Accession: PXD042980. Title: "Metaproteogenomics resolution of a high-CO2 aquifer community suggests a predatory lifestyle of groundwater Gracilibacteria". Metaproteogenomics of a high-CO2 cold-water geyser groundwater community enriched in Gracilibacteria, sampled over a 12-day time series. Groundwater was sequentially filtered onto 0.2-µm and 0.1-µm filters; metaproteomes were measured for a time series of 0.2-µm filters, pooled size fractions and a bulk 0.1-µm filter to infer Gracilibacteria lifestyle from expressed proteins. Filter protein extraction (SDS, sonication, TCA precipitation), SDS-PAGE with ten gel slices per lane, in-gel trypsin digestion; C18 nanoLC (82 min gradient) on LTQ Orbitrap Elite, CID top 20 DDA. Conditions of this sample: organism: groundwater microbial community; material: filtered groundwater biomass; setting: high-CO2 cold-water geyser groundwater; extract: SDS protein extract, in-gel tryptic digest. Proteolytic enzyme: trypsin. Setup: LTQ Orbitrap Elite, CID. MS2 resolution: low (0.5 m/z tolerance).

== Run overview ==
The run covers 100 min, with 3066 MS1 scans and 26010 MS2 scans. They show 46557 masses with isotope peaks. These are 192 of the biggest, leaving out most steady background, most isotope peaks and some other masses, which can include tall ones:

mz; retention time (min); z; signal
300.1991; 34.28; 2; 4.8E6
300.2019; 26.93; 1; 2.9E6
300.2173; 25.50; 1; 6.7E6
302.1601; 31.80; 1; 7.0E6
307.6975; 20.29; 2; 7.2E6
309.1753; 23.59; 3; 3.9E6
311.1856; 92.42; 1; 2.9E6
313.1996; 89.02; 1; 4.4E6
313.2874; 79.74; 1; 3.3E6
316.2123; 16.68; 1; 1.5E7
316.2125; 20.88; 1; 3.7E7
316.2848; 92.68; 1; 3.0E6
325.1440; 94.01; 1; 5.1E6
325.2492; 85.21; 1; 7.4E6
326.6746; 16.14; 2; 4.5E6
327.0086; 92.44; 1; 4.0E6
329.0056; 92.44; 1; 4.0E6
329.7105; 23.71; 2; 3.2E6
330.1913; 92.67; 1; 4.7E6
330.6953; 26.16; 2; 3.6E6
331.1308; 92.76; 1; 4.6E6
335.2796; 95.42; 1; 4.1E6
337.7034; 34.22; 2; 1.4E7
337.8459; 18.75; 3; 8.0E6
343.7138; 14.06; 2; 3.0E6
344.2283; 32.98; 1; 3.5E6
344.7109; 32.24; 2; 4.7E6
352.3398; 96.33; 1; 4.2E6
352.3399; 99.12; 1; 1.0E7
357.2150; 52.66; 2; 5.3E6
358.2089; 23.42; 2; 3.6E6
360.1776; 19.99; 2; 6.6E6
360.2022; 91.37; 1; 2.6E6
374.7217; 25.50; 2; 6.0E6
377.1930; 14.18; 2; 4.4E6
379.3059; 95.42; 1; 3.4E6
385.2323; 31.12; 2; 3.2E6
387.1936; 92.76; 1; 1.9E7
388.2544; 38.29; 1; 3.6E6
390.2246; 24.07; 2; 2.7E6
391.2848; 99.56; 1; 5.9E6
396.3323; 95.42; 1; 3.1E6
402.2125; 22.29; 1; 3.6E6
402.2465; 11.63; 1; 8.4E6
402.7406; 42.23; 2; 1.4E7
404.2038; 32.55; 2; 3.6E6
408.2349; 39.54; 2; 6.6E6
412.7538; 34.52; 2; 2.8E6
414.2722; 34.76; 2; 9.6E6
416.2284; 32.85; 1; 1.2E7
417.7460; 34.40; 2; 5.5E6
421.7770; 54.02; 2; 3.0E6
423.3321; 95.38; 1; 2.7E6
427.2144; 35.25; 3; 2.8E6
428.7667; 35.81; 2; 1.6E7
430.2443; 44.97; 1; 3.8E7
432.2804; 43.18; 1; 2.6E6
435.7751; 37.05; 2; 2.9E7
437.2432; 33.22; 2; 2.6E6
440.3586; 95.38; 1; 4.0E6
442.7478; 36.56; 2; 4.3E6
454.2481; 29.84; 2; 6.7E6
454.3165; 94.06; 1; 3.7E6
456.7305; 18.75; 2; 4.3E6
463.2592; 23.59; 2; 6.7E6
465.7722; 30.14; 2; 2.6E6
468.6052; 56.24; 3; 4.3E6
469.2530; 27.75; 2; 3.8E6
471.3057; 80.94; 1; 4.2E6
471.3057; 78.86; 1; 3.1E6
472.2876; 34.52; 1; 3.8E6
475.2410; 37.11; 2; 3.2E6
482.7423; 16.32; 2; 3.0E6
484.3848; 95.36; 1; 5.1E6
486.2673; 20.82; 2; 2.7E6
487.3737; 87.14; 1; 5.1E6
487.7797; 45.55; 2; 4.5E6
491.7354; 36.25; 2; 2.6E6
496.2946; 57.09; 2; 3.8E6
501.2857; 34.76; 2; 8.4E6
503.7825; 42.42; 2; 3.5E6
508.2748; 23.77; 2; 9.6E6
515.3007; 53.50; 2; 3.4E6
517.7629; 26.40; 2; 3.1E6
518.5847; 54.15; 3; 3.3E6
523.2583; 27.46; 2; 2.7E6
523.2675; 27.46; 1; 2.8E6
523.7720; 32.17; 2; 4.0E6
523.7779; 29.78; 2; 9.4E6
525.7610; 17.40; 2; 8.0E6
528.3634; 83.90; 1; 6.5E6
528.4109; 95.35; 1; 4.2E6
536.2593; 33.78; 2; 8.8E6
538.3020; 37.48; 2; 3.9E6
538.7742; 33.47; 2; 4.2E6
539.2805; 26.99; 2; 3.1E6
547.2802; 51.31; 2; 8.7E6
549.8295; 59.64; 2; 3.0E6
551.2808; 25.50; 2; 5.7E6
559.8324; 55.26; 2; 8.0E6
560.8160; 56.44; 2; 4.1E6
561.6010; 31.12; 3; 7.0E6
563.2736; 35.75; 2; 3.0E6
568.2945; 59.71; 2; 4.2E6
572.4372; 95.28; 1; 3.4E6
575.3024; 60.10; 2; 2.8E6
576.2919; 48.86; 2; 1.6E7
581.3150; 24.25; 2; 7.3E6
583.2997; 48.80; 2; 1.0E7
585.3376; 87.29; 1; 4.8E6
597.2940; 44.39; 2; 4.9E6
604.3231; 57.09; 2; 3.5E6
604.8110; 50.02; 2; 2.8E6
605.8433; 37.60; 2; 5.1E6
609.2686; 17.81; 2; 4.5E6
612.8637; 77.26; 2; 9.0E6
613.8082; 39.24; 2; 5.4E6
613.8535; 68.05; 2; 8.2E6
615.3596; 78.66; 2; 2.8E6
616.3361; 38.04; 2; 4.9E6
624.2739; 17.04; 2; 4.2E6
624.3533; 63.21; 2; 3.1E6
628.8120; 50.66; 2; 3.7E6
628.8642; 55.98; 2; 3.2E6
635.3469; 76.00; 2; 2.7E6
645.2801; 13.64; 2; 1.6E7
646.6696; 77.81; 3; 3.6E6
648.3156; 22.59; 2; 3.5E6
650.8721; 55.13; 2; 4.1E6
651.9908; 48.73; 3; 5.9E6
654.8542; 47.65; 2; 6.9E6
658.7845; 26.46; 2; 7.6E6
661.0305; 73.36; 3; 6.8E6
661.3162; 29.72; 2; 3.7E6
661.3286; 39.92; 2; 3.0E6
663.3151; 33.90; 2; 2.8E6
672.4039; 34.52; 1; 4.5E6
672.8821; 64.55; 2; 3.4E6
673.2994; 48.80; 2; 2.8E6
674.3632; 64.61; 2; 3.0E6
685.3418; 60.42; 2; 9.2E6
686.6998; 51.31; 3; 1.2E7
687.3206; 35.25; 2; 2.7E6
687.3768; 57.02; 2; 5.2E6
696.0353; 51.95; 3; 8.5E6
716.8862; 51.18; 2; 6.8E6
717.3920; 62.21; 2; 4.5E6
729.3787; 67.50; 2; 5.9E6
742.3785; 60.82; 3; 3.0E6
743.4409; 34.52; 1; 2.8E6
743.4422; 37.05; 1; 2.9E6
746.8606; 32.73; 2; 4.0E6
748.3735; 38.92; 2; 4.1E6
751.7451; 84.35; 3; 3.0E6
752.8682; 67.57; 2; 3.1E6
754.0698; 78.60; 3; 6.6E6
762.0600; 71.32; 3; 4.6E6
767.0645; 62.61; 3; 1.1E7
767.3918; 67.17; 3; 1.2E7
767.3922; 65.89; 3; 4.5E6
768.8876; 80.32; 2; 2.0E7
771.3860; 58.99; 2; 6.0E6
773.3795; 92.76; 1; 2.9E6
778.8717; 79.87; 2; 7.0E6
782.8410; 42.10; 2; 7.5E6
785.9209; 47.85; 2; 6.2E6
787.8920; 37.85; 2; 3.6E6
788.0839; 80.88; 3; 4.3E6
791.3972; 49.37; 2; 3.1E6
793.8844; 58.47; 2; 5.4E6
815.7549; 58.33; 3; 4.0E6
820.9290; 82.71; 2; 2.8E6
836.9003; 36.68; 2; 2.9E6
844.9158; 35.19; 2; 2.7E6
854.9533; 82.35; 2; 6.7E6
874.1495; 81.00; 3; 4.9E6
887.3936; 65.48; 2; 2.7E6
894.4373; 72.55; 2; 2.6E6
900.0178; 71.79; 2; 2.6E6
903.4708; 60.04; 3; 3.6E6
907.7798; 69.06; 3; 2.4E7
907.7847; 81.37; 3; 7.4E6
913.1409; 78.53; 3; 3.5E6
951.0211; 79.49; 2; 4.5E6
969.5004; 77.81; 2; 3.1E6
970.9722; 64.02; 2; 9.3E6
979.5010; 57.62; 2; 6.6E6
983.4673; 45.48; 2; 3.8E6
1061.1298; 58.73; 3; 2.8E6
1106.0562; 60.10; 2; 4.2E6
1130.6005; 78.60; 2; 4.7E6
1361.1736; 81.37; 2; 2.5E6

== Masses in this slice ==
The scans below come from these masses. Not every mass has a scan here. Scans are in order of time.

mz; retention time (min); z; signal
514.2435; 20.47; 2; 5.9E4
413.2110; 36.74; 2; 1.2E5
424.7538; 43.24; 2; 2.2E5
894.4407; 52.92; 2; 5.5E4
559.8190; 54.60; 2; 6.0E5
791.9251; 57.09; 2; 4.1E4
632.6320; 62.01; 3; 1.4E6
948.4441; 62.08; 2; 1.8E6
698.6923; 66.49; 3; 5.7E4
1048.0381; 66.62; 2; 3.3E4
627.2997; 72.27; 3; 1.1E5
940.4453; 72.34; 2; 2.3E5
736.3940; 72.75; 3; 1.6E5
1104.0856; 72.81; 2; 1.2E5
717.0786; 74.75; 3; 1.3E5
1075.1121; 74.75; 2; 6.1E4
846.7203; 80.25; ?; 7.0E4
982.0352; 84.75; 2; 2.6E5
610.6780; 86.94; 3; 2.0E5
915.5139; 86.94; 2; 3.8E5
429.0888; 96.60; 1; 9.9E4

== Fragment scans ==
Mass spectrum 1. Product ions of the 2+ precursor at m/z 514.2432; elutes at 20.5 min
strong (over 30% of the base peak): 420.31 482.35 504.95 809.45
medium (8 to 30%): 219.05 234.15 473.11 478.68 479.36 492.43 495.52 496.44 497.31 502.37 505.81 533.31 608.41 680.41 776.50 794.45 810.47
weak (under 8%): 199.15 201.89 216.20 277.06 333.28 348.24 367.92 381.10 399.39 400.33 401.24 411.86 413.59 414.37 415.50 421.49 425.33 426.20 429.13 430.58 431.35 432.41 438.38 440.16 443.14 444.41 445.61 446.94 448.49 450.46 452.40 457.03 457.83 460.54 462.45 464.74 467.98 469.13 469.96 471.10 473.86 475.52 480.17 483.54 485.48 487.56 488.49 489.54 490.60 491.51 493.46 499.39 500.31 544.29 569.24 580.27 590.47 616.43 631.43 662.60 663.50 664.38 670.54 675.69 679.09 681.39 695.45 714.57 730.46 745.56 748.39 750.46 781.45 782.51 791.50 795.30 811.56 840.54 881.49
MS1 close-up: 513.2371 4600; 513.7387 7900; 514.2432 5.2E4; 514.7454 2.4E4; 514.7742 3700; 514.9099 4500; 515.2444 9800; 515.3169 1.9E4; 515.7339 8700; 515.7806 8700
Annotation:
mz,ion
234.15,y2 +SK
333.28,y3 +V
420.31,y4 +S
533.31,y5 +I
680.41,y6 +M[Oxidation]
809.45,y7 +E
478.68,y8^2 +M[Oxidation]
219.05,b2 +AM[Oxidation]
348.24,b3 +E
608.41,b5 +M[Oxidation]I
695.45,b6 +S
794.45,b7 +V
881.49,b8 +S
776.50,b7-H2O
504.95,parent-H2O^2
421.49,y4 iso1
681.39,y6 iso1
795.30,b7 iso1
810.47,y7 iso1
Suggested sequence: AM[Oxidation]EM[Oxidation]ISVSK (prob. 99%)

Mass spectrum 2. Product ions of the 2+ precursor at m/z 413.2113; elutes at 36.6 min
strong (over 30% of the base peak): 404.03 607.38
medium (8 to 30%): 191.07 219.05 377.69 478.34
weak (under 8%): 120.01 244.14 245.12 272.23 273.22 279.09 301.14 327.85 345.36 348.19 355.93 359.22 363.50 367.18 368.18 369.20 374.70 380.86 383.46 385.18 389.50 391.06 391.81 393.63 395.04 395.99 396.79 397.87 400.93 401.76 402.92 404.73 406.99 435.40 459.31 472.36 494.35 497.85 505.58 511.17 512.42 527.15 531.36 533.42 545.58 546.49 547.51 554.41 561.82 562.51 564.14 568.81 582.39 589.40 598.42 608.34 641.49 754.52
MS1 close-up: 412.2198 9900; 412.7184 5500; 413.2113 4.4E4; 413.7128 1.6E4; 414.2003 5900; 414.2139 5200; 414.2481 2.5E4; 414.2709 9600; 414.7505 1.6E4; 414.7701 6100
Annotation:
mz,ion
244.14,y2 +PK
478.34,y4 +SF
607.38,y5 +E
754.52,y6 +F
377.69,y6^2
219.05,b2 +AF
348.19,b3 +E
582.39,b5 +SF
589.40,y5-H2O
564.14,b5-H2O
191.07,a2
404.03,parent-H2O^2
120.01,immonium F
608.34,y5 iso1
Suggested sequence: AFESFPK (prob. 95%)

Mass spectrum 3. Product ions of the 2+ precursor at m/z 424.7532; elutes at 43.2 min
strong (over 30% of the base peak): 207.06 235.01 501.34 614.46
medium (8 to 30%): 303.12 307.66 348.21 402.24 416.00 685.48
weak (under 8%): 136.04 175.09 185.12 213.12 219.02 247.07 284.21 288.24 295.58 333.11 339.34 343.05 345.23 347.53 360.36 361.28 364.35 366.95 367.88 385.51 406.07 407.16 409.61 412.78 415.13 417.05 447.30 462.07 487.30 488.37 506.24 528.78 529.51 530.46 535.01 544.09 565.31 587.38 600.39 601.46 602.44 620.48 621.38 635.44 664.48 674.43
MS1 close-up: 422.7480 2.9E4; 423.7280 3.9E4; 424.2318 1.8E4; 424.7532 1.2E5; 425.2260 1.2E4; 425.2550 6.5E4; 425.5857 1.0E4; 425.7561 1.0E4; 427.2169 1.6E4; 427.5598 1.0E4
Annotation:
mz,ion
303.12,y2 +QR
402.24,y3 +V
501.34,y4 +V
614.46,y5 +L
307.66,y5^2
685.48,y6 +A
235.01,b2 +YA
348.21,b3 +L
447.30,b4 +V
207.06,a2
416.00,parent-H2O^2
Suggested sequence: YALVVQR (prob. 90%)

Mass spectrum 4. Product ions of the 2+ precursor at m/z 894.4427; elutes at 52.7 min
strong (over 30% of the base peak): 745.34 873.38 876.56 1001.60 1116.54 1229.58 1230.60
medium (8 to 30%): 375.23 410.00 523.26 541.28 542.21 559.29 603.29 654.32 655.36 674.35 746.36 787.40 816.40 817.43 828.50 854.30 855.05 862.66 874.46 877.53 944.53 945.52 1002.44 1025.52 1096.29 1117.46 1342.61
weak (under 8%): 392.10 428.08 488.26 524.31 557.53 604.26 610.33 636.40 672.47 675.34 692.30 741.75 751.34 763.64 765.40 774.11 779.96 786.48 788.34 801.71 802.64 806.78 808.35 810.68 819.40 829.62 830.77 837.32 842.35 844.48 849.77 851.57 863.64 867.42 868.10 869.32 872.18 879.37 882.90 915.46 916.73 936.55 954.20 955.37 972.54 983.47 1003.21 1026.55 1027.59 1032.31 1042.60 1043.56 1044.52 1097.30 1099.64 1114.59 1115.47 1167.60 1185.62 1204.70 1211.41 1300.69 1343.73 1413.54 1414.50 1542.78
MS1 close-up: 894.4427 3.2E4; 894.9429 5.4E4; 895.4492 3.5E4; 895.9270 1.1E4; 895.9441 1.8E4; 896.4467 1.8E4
Annotation:
mz,ion
375.23,y3 +EAR
488.26,y4 +I
603.29,y5 +D
674.35,y6 +A
745.34,y7 +A
816.40,y8 +A
873.38,y9 +G
944.53,y10 +A
1001.60,y11 +G
1116.54,y12 +D
1229.58,y13 +I
1342.61,y14 +I
559.29,b5
787.40,b7 +ID
844.48,b8 +G
915.46,b9 +A
972.54,b10 +G
1043.56,b11 +A
1114.59,b12 +A
1185.62,b13 +A
1300.69,b14 +D
1542.78,b16 +IE
983.47,y11-H2O
428.08,b4-H2O
541.28,b5-H2O
654.32,b6-H2O
1025.52,b11-H2O
1167.60,b13-H2O
604.26,y5 iso1
675.34,y6 iso1
746.36,y7 iso1
788.34,b7 iso1
817.43,y8 iso1
874.46,y9 iso1
945.52,y10 iso1
1002.44,y11 iso1
1044.52,b11 iso1
1117.46,y12 iso1
1230.60,y13 iso1
1343.73,y14 iso1
Suggested sequence: ENTTIIDGAGAAADIEAR (prob. 99%)

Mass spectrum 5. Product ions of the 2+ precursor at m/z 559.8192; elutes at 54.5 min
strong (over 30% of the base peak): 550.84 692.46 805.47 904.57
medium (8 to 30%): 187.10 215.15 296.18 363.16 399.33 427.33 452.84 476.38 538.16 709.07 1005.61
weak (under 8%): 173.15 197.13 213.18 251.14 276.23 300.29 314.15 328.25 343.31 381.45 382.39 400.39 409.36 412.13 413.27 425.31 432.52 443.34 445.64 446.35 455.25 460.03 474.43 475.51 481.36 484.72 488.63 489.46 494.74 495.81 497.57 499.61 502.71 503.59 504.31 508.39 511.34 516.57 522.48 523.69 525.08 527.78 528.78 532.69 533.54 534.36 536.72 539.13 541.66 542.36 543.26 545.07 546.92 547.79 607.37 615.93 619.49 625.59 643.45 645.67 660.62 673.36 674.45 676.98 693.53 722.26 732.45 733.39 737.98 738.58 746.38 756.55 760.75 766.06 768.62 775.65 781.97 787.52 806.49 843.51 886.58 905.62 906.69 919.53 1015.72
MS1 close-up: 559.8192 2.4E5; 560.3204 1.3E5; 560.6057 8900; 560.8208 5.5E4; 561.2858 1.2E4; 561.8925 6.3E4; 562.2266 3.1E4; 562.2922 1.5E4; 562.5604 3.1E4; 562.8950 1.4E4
Annotation:
mz,ion
276.23,y2 +EK
363.16,y3 +S
476.38,y4 +L
692.46,y6 +ES
805.47,y7 +L
904.57,y8 +V
452.84,y8^2
1005.61,y9 +T
215.15,b2 +LT
427.33,b4 +VL
643.45,b6 +ES
756.55,b7 +L
843.51,b8 +S
674.45,y6-H2O
787.52,y7-H2O
886.58,y8-H2O
197.13,b2-H2O
296.18,b3-H2O
409.36,b4-H2O
738.58,b7-H2O
187.10,a2
399.33,a4
550.84,parent-H2O^2
693.53,y6 iso1
806.49,y7 iso1
905.62,y8 iso1
Suggested sequence: LTVLESLSEK (prob. 99%)

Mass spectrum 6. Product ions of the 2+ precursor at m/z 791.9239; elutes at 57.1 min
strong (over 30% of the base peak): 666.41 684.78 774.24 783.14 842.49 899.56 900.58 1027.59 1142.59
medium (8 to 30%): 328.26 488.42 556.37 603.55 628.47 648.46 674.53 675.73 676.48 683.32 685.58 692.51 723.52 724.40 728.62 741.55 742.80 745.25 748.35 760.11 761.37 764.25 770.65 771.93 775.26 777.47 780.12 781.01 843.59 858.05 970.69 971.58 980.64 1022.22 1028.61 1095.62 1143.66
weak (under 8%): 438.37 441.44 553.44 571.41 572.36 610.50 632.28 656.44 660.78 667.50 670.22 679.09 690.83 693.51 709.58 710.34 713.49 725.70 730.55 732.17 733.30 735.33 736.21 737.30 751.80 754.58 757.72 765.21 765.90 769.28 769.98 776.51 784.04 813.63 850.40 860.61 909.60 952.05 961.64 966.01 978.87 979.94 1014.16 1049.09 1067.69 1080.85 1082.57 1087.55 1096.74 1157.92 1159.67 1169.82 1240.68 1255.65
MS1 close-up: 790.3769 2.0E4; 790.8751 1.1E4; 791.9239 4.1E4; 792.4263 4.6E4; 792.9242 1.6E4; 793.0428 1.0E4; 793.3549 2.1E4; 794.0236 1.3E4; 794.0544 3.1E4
Annotation:
mz,ion
488.42,y4
603.55,y5 +D
674.53,y6 +A
745.25,y7 +A
842.49,y8 +P
899.56,y9 +G
970.69,y10 +A
1027.59,y11 +G
1142.59,y12 +D
1255.65,y13 +I
628.47,y13^2
328.26,b3 +TII
441.44,b4 +I
556.37,b5 +D
741.55,b8 +GAG
909.60,b10 +PA
980.64,b11 +A
1095.62,b12 +D
666.41,b7-H2O
723.52,b8-H2O
684.78,y14^2 or b7
783.14,parent-H2O^2
667.50,b7-H2O iso1
724.40,b8-H2O iso1
843.59,y8 iso1
900.58,y9 iso1
971.58,y10 iso1
1028.61,y11 iso1
1096.74,b12 iso1
1143.66,y12 iso1
Suggested sequence: TIIIDGAGPAADIEAR (prob. 99%)

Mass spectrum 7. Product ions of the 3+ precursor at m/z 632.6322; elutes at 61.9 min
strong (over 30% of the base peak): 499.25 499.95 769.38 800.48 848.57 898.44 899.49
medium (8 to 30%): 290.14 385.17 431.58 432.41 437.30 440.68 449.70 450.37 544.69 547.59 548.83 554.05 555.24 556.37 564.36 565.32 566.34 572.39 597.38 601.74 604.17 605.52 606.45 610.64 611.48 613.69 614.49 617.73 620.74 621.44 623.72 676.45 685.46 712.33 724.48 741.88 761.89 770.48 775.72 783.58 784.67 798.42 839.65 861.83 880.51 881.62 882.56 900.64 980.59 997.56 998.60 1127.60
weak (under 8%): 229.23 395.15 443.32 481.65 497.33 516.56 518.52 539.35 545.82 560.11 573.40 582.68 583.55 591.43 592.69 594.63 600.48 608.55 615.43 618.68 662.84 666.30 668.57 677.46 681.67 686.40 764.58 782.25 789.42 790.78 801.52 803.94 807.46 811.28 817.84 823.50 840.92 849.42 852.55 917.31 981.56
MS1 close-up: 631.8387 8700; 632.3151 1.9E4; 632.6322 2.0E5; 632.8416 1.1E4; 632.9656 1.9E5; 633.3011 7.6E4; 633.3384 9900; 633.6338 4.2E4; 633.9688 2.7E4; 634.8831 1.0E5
Annotation:
mz,ion
290.14,y2 +DR
437.30,y3 +F
565.32,y4 +Q
712.33,y5 +M[Oxidation]
769.38,y6 +G
898.44,y7 +E
997.56,y8 +V
499.25,y8^2
548.83,y9^2 +V
606.45,y10^2 +D
662.84,y11^2 +L
784.67,y13^2 +NE
848.57,y14^2 +Q
443.32,b4
572.39,b5 +E
685.46,b6 +L
800.48,b7 +D
450.37,b8^2 +V
998.60,b9 +V
499.95,b9^2
1127.60,b10 +E
564.36,b10^2
803.94,b14^2
566.34,y4 iso1
573.40,b5 iso1
686.40,b6 iso1
770.48,y6 iso1
801.52,b7 iso1
Suggested sequence: SLQNELDVVEGM[Oxidation]QFDR (prob. 99%)

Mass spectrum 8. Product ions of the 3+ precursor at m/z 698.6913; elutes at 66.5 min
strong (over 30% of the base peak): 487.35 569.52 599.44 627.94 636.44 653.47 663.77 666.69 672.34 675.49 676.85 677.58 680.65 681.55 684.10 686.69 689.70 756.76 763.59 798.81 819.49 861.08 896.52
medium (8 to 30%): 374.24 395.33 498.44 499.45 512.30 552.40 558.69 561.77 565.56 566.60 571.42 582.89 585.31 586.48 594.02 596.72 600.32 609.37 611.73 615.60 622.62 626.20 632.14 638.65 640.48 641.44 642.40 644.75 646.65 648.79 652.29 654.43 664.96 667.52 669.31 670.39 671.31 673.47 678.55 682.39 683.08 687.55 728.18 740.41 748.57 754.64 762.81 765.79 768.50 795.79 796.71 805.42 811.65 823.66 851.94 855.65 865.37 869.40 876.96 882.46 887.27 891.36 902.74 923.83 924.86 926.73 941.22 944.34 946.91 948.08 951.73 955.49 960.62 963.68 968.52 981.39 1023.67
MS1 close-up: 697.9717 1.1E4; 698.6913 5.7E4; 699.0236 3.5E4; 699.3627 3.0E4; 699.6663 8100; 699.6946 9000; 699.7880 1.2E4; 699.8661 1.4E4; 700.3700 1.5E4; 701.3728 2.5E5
Annotation:
mz,ion
374.24,y4
487.35,y5 +L
615.60,y6 +Q
663.77,y12^2
728.18,y13^2 +Q
763.59,y14^2 +A
855.65,y16^2 +LA
891.36,y17^2 +A
498.44,b5
569.52,b6 +A
640.48,b7 +A
768.50,b8 +Q
861.08,b16^2
896.52,b17^2 +A
960.62,b19^2 or y9-NH3
Suggested sequence: ALEALAAQADYQSFQLAGAR (prob. 90%)

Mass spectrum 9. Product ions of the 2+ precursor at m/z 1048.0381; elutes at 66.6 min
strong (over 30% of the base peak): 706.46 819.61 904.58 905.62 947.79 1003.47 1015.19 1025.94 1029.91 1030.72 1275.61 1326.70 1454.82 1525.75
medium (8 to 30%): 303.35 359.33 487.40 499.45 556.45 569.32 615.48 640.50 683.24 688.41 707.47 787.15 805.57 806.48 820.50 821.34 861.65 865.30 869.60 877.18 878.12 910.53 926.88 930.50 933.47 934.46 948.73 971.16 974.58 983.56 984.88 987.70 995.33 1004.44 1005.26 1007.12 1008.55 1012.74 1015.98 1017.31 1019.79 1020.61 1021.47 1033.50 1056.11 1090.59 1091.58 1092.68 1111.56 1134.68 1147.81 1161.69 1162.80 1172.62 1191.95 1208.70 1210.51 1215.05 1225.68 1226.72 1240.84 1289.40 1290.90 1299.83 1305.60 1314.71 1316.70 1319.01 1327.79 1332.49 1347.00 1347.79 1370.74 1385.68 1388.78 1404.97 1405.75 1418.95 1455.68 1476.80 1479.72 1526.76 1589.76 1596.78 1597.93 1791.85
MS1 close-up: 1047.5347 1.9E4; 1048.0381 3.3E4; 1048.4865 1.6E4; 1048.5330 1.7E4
Annotation:
mz,ion
303.35,y3 +GAR
487.40,y5 +LA
615.48,y6 +Q
1326.70,y12
1454.82,y13 +Q
1525.75,y14 +A
1596.78,y15 +A
569.32,b6
640.50,b7 +A
1316.70,b13
1479.72,b14 +Y
1791.85,b17 +QLA
1589.76,b15-H2O
1327.79,y12 iso1
1455.68,y13 iso1
1526.76,y14 iso1
1597.93,y15 iso1
Suggested sequence: ALEALAAQADYQAYQLAGAR via the M+1 peak (prob. 60%); or ALEALAAQADYQSFQLAGAR via the M+1 peak (prob. 10%); or another sequence or form (prob. 30%)
The fragments do not clearly separate these candidates.

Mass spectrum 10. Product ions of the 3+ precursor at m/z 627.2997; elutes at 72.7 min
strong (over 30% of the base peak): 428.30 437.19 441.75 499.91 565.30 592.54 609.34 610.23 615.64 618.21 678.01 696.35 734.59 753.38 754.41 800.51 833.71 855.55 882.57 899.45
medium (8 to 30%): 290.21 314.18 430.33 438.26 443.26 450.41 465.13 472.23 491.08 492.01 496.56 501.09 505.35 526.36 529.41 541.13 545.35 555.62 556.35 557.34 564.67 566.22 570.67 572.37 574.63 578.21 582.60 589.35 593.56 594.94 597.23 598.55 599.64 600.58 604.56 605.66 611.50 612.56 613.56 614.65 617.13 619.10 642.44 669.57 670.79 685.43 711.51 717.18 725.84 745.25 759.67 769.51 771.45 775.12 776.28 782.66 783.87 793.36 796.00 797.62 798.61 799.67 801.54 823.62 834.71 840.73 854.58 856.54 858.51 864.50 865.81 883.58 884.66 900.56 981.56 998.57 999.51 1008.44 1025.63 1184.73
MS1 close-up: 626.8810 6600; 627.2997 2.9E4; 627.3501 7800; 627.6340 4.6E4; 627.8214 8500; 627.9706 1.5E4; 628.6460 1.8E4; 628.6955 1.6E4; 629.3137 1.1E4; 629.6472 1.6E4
Against scan 7, this peptide measures about 16.00 Da lighter. Recurring here: that scan's b6, b7, b8^2, b9, b9^2, y2, y3 and y4. Shifted by that mass, divided by the ion's charge: scan 7's b14^2 to 796.00, y5 to 696.35, y6 to 753.38, y7 to 882.57, y10^2 to 598.55.
Annotation:
mz,ion
290.21,y2 +DR
437.19,y3 +F
565.30,y4 +Q
696.35,y5 +M
753.38,y6 +G
882.57,y7 +E
598.55,y10^2 +DVV
443.26,b4
572.37,b5 +E
685.43,b6 +L
800.51,b7 +D
899.45,b8 +V
450.41,b8^2
998.57,b9 +V
499.91,b9^2
796.00,b14^2
981.56,y8 or b9-NH3
566.22,y4 iso1
754.41,y6 iso1
801.54,b7 iso1
883.58,y7 iso1
900.56,b8 iso1
999.51,b9 iso1
Suggested sequence: SLQNELDVVEGMQFDR (prob. 99%)

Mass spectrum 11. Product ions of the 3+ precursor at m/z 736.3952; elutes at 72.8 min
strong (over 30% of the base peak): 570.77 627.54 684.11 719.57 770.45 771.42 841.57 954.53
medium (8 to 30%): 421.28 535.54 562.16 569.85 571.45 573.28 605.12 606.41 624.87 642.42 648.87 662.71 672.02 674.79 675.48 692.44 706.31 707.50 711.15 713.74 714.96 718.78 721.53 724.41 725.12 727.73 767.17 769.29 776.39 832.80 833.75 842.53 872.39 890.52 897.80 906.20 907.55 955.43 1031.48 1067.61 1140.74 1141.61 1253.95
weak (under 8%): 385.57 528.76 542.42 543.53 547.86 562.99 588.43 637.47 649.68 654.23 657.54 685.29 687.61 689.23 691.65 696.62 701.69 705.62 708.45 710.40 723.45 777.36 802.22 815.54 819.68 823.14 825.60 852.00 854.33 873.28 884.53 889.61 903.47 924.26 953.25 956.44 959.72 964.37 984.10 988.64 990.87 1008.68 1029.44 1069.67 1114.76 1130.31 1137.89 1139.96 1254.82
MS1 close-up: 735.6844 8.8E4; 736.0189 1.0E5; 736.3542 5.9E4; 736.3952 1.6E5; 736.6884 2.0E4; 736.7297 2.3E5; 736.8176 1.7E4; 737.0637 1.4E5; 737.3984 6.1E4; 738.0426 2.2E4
Annotation:
mz,ion
706.31,y6
1067.61,y9 +ITF
684.11,y12^2 +LVS
719.57,y13^2 +A
890.52,y16^2 +ITK
642.42,b7
770.45,b8 +K
841.57,b9 +A
421.28,b9^2
1140.74,b12 +LVS
570.77,b12^2
1031.48,b20^2
627.54,y11^2 or b13^2
1253.95,b13 or y11
771.42,b8 iso1
842.53,b9 iso1
1141.61,b12 iso1
Suggested sequence: NGQAGITKALVSITFDNSDKK (prob. 90%)

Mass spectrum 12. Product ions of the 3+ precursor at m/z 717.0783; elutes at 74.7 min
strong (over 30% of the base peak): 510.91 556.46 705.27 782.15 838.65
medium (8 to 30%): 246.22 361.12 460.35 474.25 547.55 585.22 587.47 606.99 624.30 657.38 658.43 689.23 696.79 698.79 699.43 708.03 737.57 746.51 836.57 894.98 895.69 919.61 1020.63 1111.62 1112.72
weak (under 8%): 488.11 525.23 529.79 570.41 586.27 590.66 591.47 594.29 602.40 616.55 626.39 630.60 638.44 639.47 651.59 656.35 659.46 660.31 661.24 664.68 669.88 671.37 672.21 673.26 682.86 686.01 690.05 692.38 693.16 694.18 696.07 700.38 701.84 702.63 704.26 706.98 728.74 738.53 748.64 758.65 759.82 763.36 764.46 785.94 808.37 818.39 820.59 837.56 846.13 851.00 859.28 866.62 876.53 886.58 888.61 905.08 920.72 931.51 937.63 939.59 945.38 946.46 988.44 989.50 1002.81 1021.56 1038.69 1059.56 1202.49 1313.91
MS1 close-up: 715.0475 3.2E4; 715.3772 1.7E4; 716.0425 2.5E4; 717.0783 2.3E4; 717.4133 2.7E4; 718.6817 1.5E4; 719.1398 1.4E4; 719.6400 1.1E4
Annotation:
mz,ion
246.22,y2 +AR
361.12,y3 +D
474.25,y4 +L
587.47,y5 +L
658.43,y6 +A
886.58,y8 +DI
1111.62,y10 +PQ
556.46,y10^2
606.99,y11^2 +T
657.38,y12^2 +T
706.98,y13^2 +V
638.44,b7
836.57,b9 +VV
937.63,b10 +T
1038.69,b11 +T
746.51,b15^2
782.15,b16^2 +A
838.65,b17^2 +L
894.98,b18^2 +L
570.41,y5-NH3
547.55,y10-H2O^2
919.61,b10-H2O
460.35,b10-H2O^2
1020.63,b11-H2O
510.91,b11-H2O^2
737.57,b8 or b15-H2O^2
639.47,b7 iso1
659.46,y6 iso1
837.56,b9 iso1
1021.56,b11-H2O iso1
1112.72,y10 iso1
Suggested sequence: VPLTGAVVVTTPQDIALLDAR (prob. 55%); or VPVTGAVIVTTPQDIALIDAR (prob. 15%); or VPVTGAVIVTTPQDIALLDAR (prob. 15%)

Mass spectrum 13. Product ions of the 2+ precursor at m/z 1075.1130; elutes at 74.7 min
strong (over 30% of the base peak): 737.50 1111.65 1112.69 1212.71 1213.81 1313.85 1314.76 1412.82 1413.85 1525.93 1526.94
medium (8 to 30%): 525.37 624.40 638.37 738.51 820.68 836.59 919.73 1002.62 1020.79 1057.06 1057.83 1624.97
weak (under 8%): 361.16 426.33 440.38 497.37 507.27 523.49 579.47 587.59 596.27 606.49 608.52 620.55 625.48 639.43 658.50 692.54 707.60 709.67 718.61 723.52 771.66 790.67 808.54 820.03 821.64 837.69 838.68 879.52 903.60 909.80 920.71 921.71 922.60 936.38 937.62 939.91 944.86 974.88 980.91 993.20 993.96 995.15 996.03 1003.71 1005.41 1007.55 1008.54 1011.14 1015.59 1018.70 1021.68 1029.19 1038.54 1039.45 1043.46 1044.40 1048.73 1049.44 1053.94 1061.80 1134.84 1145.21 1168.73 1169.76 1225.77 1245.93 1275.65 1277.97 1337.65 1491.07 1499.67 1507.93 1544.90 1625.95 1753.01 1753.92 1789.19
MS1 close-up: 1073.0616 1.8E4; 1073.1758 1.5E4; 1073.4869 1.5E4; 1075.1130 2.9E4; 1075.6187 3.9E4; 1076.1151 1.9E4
Annotation:
mz,ion
361.16,y3 +DAR
658.50,y6 +ALI
771.66,y7 +I
1111.65,y10 +PQD
1212.71,y11 +T
1313.85,y12 +T
1412.82,y13 +V
1525.93,y14 +I
1624.97,y15 +V
1753.01,y17 +GA
525.37,b6
624.40,b7 +V
737.50,b8 +I
836.59,b9 +V
937.62,b10 +T
1789.19,b18
1507.93,y14-H2O
507.27,b6-H2O
606.49,b7-H2O
919.73,b10-H2O
1020.79,b11-H2O
1544.90,b16-H2O
426.33,a5
497.37,a6
808.54,a9
625.48,b7 iso1
738.51,b8 iso1
837.69,b9 iso1
920.71,b10-H2O iso1
1021.68,b11-H2O iso1
1112.69,y10 iso1
1213.81,y11 iso1
1314.76,y12 iso1
1413.85,y13 iso1
1526.94,y14 iso1
1625.95,y15 iso1
1753.92,y17 iso1
Suggested sequence: VPVTGAVIVTTPQDIALIDAR (prob. 50%); or VPVTGAVIVTTPQDIALLDAR (prob. 50%)
I/L variants: identical fragment masses.

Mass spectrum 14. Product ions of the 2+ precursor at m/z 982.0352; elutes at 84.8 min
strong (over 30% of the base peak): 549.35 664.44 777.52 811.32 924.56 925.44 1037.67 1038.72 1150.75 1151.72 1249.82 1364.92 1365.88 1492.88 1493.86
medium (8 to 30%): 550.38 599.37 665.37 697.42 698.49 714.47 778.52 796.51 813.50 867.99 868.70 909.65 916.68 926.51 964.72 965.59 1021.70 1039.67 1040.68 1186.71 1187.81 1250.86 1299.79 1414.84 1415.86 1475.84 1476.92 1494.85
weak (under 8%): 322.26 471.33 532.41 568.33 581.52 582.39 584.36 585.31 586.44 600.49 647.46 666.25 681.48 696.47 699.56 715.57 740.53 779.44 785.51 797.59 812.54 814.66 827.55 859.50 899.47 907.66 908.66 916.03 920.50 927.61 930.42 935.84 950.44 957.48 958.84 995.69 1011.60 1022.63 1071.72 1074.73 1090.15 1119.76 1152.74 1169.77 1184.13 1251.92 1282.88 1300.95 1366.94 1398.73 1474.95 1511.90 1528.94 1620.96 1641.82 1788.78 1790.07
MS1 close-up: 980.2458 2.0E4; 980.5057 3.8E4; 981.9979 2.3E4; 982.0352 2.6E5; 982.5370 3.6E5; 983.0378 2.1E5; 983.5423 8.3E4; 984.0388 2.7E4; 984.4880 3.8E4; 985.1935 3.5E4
Annotation:
mz,ion
322.26,y2 +FR
549.35,y4 +NI
664.44,y5 +D
777.52,y6 +I
924.56,y7 +F
1037.67,y8 +L
1150.75,y9 +L
1249.82,y10 +V
1364.92,y11 +D
1492.88,y12 +Q
1620.96,y13 +K
811.32,y13^2
867.99,y14^2 +N
471.33,b4
599.37,b5 +Q
714.47,b6 +D
813.50,b7 +V
1039.67,b9 +LL
1186.71,b10 +F
1299.79,b11 +I
1414.84,b12 +D
1528.94,b13 +N
1641.82,b14 +I
532.41,y4-NH3
647.46,y5-NH3
1474.95,y12-H2O
1475.84,y12-NH3
581.52,b5-H2O
582.39,b5-NH3
696.47,b6-H2O
697.42,b6-NH3
796.51,b7-NH3
908.66,b8-H2O
909.65,b8-NH3
1021.70,b9-H2O
1169.77,b10-NH3
1282.88,b11-NH3
1511.90,b13-NH3
785.51,a7
550.38,y4 iso1
600.49,b5 iso1
665.37,y5 iso1
715.57,b6 iso1
778.52,y6 iso1
797.59,b7-NH3 iso1
814.66,b7 iso1
925.44,y7 iso1
1038.72,y8 iso1
1040.68,b9 iso1
1151.72,y9 iso1
1187.81,b10 iso1
1250.86,y10 iso1
1300.95,b11 iso1
1365.88,y11 iso1
1415.86,b12 iso1
1476.92,y12-NH3 iso1
1493.86,y12 iso1
Suggested sequence: DINKQDVLLFIDNIFR (prob. 98%)

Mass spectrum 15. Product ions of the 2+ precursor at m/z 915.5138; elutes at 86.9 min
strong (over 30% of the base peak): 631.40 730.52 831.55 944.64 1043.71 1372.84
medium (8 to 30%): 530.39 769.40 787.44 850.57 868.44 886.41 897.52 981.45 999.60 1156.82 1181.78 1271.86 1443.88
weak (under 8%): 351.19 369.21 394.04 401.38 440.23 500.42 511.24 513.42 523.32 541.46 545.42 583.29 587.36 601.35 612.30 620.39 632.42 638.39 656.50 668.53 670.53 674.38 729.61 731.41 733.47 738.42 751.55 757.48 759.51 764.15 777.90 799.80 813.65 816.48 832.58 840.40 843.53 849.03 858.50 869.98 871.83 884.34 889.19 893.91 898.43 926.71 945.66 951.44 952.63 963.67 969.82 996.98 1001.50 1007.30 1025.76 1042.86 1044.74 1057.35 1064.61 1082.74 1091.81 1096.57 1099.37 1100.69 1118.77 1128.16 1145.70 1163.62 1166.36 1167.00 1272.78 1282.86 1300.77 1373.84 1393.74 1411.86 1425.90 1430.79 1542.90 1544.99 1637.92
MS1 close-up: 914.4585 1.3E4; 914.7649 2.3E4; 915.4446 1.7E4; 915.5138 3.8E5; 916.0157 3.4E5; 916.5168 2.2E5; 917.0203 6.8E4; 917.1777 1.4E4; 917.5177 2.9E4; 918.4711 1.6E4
Annotation:
mz,ion
401.38,y3 +LLR
530.39,y4 +E
631.40,y5 +T
730.52,y6 +V
831.55,y7 +T
944.64,y8 +L
1043.71,y9 +V
1156.82,y10 +L
1271.86,y11 +D
1372.84,y12 +T
1443.88,y13 +A
1544.99,y14 +T
674.38,b7
787.44,b8 +L
886.41,b9 +V
999.60,b10 +L
1100.69,b11 +T
1300.77,b13 +VT
1542.90,b15 +EL
926.71,y8-H2O
1025.76,y9-H2O
1425.90,y13-H2O
369.21,b4-H2O
440.23,b5-H2O
541.46,b6-H2O
769.40,b8-H2O
868.44,b9-H2O
981.45,b10-H2O
1181.78,b12-H2O
1411.86,b14-H2O
1637.92,b16-H2O
858.50,a9
632.42,y5 iso1
731.41,y6 iso1
832.58,y7 iso1
945.66,y8 iso1
1044.74,y9 iso1
1373.84,y12 iso1
Suggested sequence: EGVTATDLVLTVTELLR (prob. 99%)

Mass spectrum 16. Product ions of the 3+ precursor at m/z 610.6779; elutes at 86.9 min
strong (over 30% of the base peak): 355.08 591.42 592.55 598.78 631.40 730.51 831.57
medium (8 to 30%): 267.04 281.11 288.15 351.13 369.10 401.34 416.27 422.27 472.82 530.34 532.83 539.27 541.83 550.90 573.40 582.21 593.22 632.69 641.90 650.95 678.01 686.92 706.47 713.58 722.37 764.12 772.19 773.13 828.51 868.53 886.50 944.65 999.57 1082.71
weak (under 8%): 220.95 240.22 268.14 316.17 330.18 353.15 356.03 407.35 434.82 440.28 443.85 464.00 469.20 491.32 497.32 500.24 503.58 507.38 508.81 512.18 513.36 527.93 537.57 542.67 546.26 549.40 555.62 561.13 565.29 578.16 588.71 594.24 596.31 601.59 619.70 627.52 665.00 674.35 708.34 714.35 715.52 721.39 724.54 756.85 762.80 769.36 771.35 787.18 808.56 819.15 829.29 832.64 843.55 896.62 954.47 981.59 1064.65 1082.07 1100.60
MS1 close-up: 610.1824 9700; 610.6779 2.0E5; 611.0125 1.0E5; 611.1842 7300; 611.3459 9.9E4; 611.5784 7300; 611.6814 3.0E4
The same neutral mass as scan 15, in a different charge state and at about the same time. Shared peaks include scan 15's b10, b11, y3, y4, y5, y6, y7 and y8.
Annotation:
mz,ion
288.15,y2 +LR
401.34,y3 +L
530.34,y4 +E
631.40,y5 +T
730.51,y6 +V
831.57,y7 +T
416.27,y7^2
944.65,y8 +L
472.82,y8^2
686.92,y12^2
722.37,y13^2 +A
674.35,b7
886.50,b9 +LV
999.57,b10 +L
1100.60,b11 +T
550.90,b11^2
650.95,b13^2 +VT
772.19,b15^2 +EL
828.51,b16^2 +L
678.01,y12-H2O^2
764.12,y14-H2O^2
440.28,b5-H2O
868.53,b9-H2O
981.59,b10-H2O
541.83,b11-H2O^2
591.42,b12-H2O^2
641.90,b13-H2O^2
706.47,b14-H2O^2
832.64,y7 iso1
Suggested sequence: EGVTATDLVLTVTELLR (prob. 99%)

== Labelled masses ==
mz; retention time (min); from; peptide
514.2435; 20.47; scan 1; AM[Oxidation]EM[Oxidation]ISVSK
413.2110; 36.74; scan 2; AFESFPK
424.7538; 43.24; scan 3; YALVVQR
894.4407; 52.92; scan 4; ENTTIIDGAGAAADIEAR
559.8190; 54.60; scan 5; LTVLESLSEK
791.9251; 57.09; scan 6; TIIIDGAGPAADIEAR
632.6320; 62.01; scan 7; SLQNELDVVEGM[Oxidation]QFDR
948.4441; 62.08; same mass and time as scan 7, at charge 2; SLQNELDVVEGM[Oxidation]QFDR
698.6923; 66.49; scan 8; ALEALAAQADYQSFQLAGAR
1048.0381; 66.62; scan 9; ALEALAAQADYQAYQLAGAR via the M+1 peak (uncertain)
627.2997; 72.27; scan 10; SLQNELDVVEGMQFDR
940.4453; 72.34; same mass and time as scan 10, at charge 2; SLQNELDVVEGMQFDR
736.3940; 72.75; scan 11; NGQAGITKALVSITFDNSDKK
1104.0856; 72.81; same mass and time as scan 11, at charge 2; NGQAGITKALVSITFDNSDKK
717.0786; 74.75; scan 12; VPLTGAVVVTTPQDIALLDAR (uncertain)
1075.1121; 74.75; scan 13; VPVTGAVIVTTPQDIALIDAR (I or L uncertain)
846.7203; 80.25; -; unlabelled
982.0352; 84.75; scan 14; DINKQDVLLFIDNIFR
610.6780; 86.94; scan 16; EGVTATDLVLTVTELLR
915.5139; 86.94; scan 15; EGVTATDLVLTVTELLR
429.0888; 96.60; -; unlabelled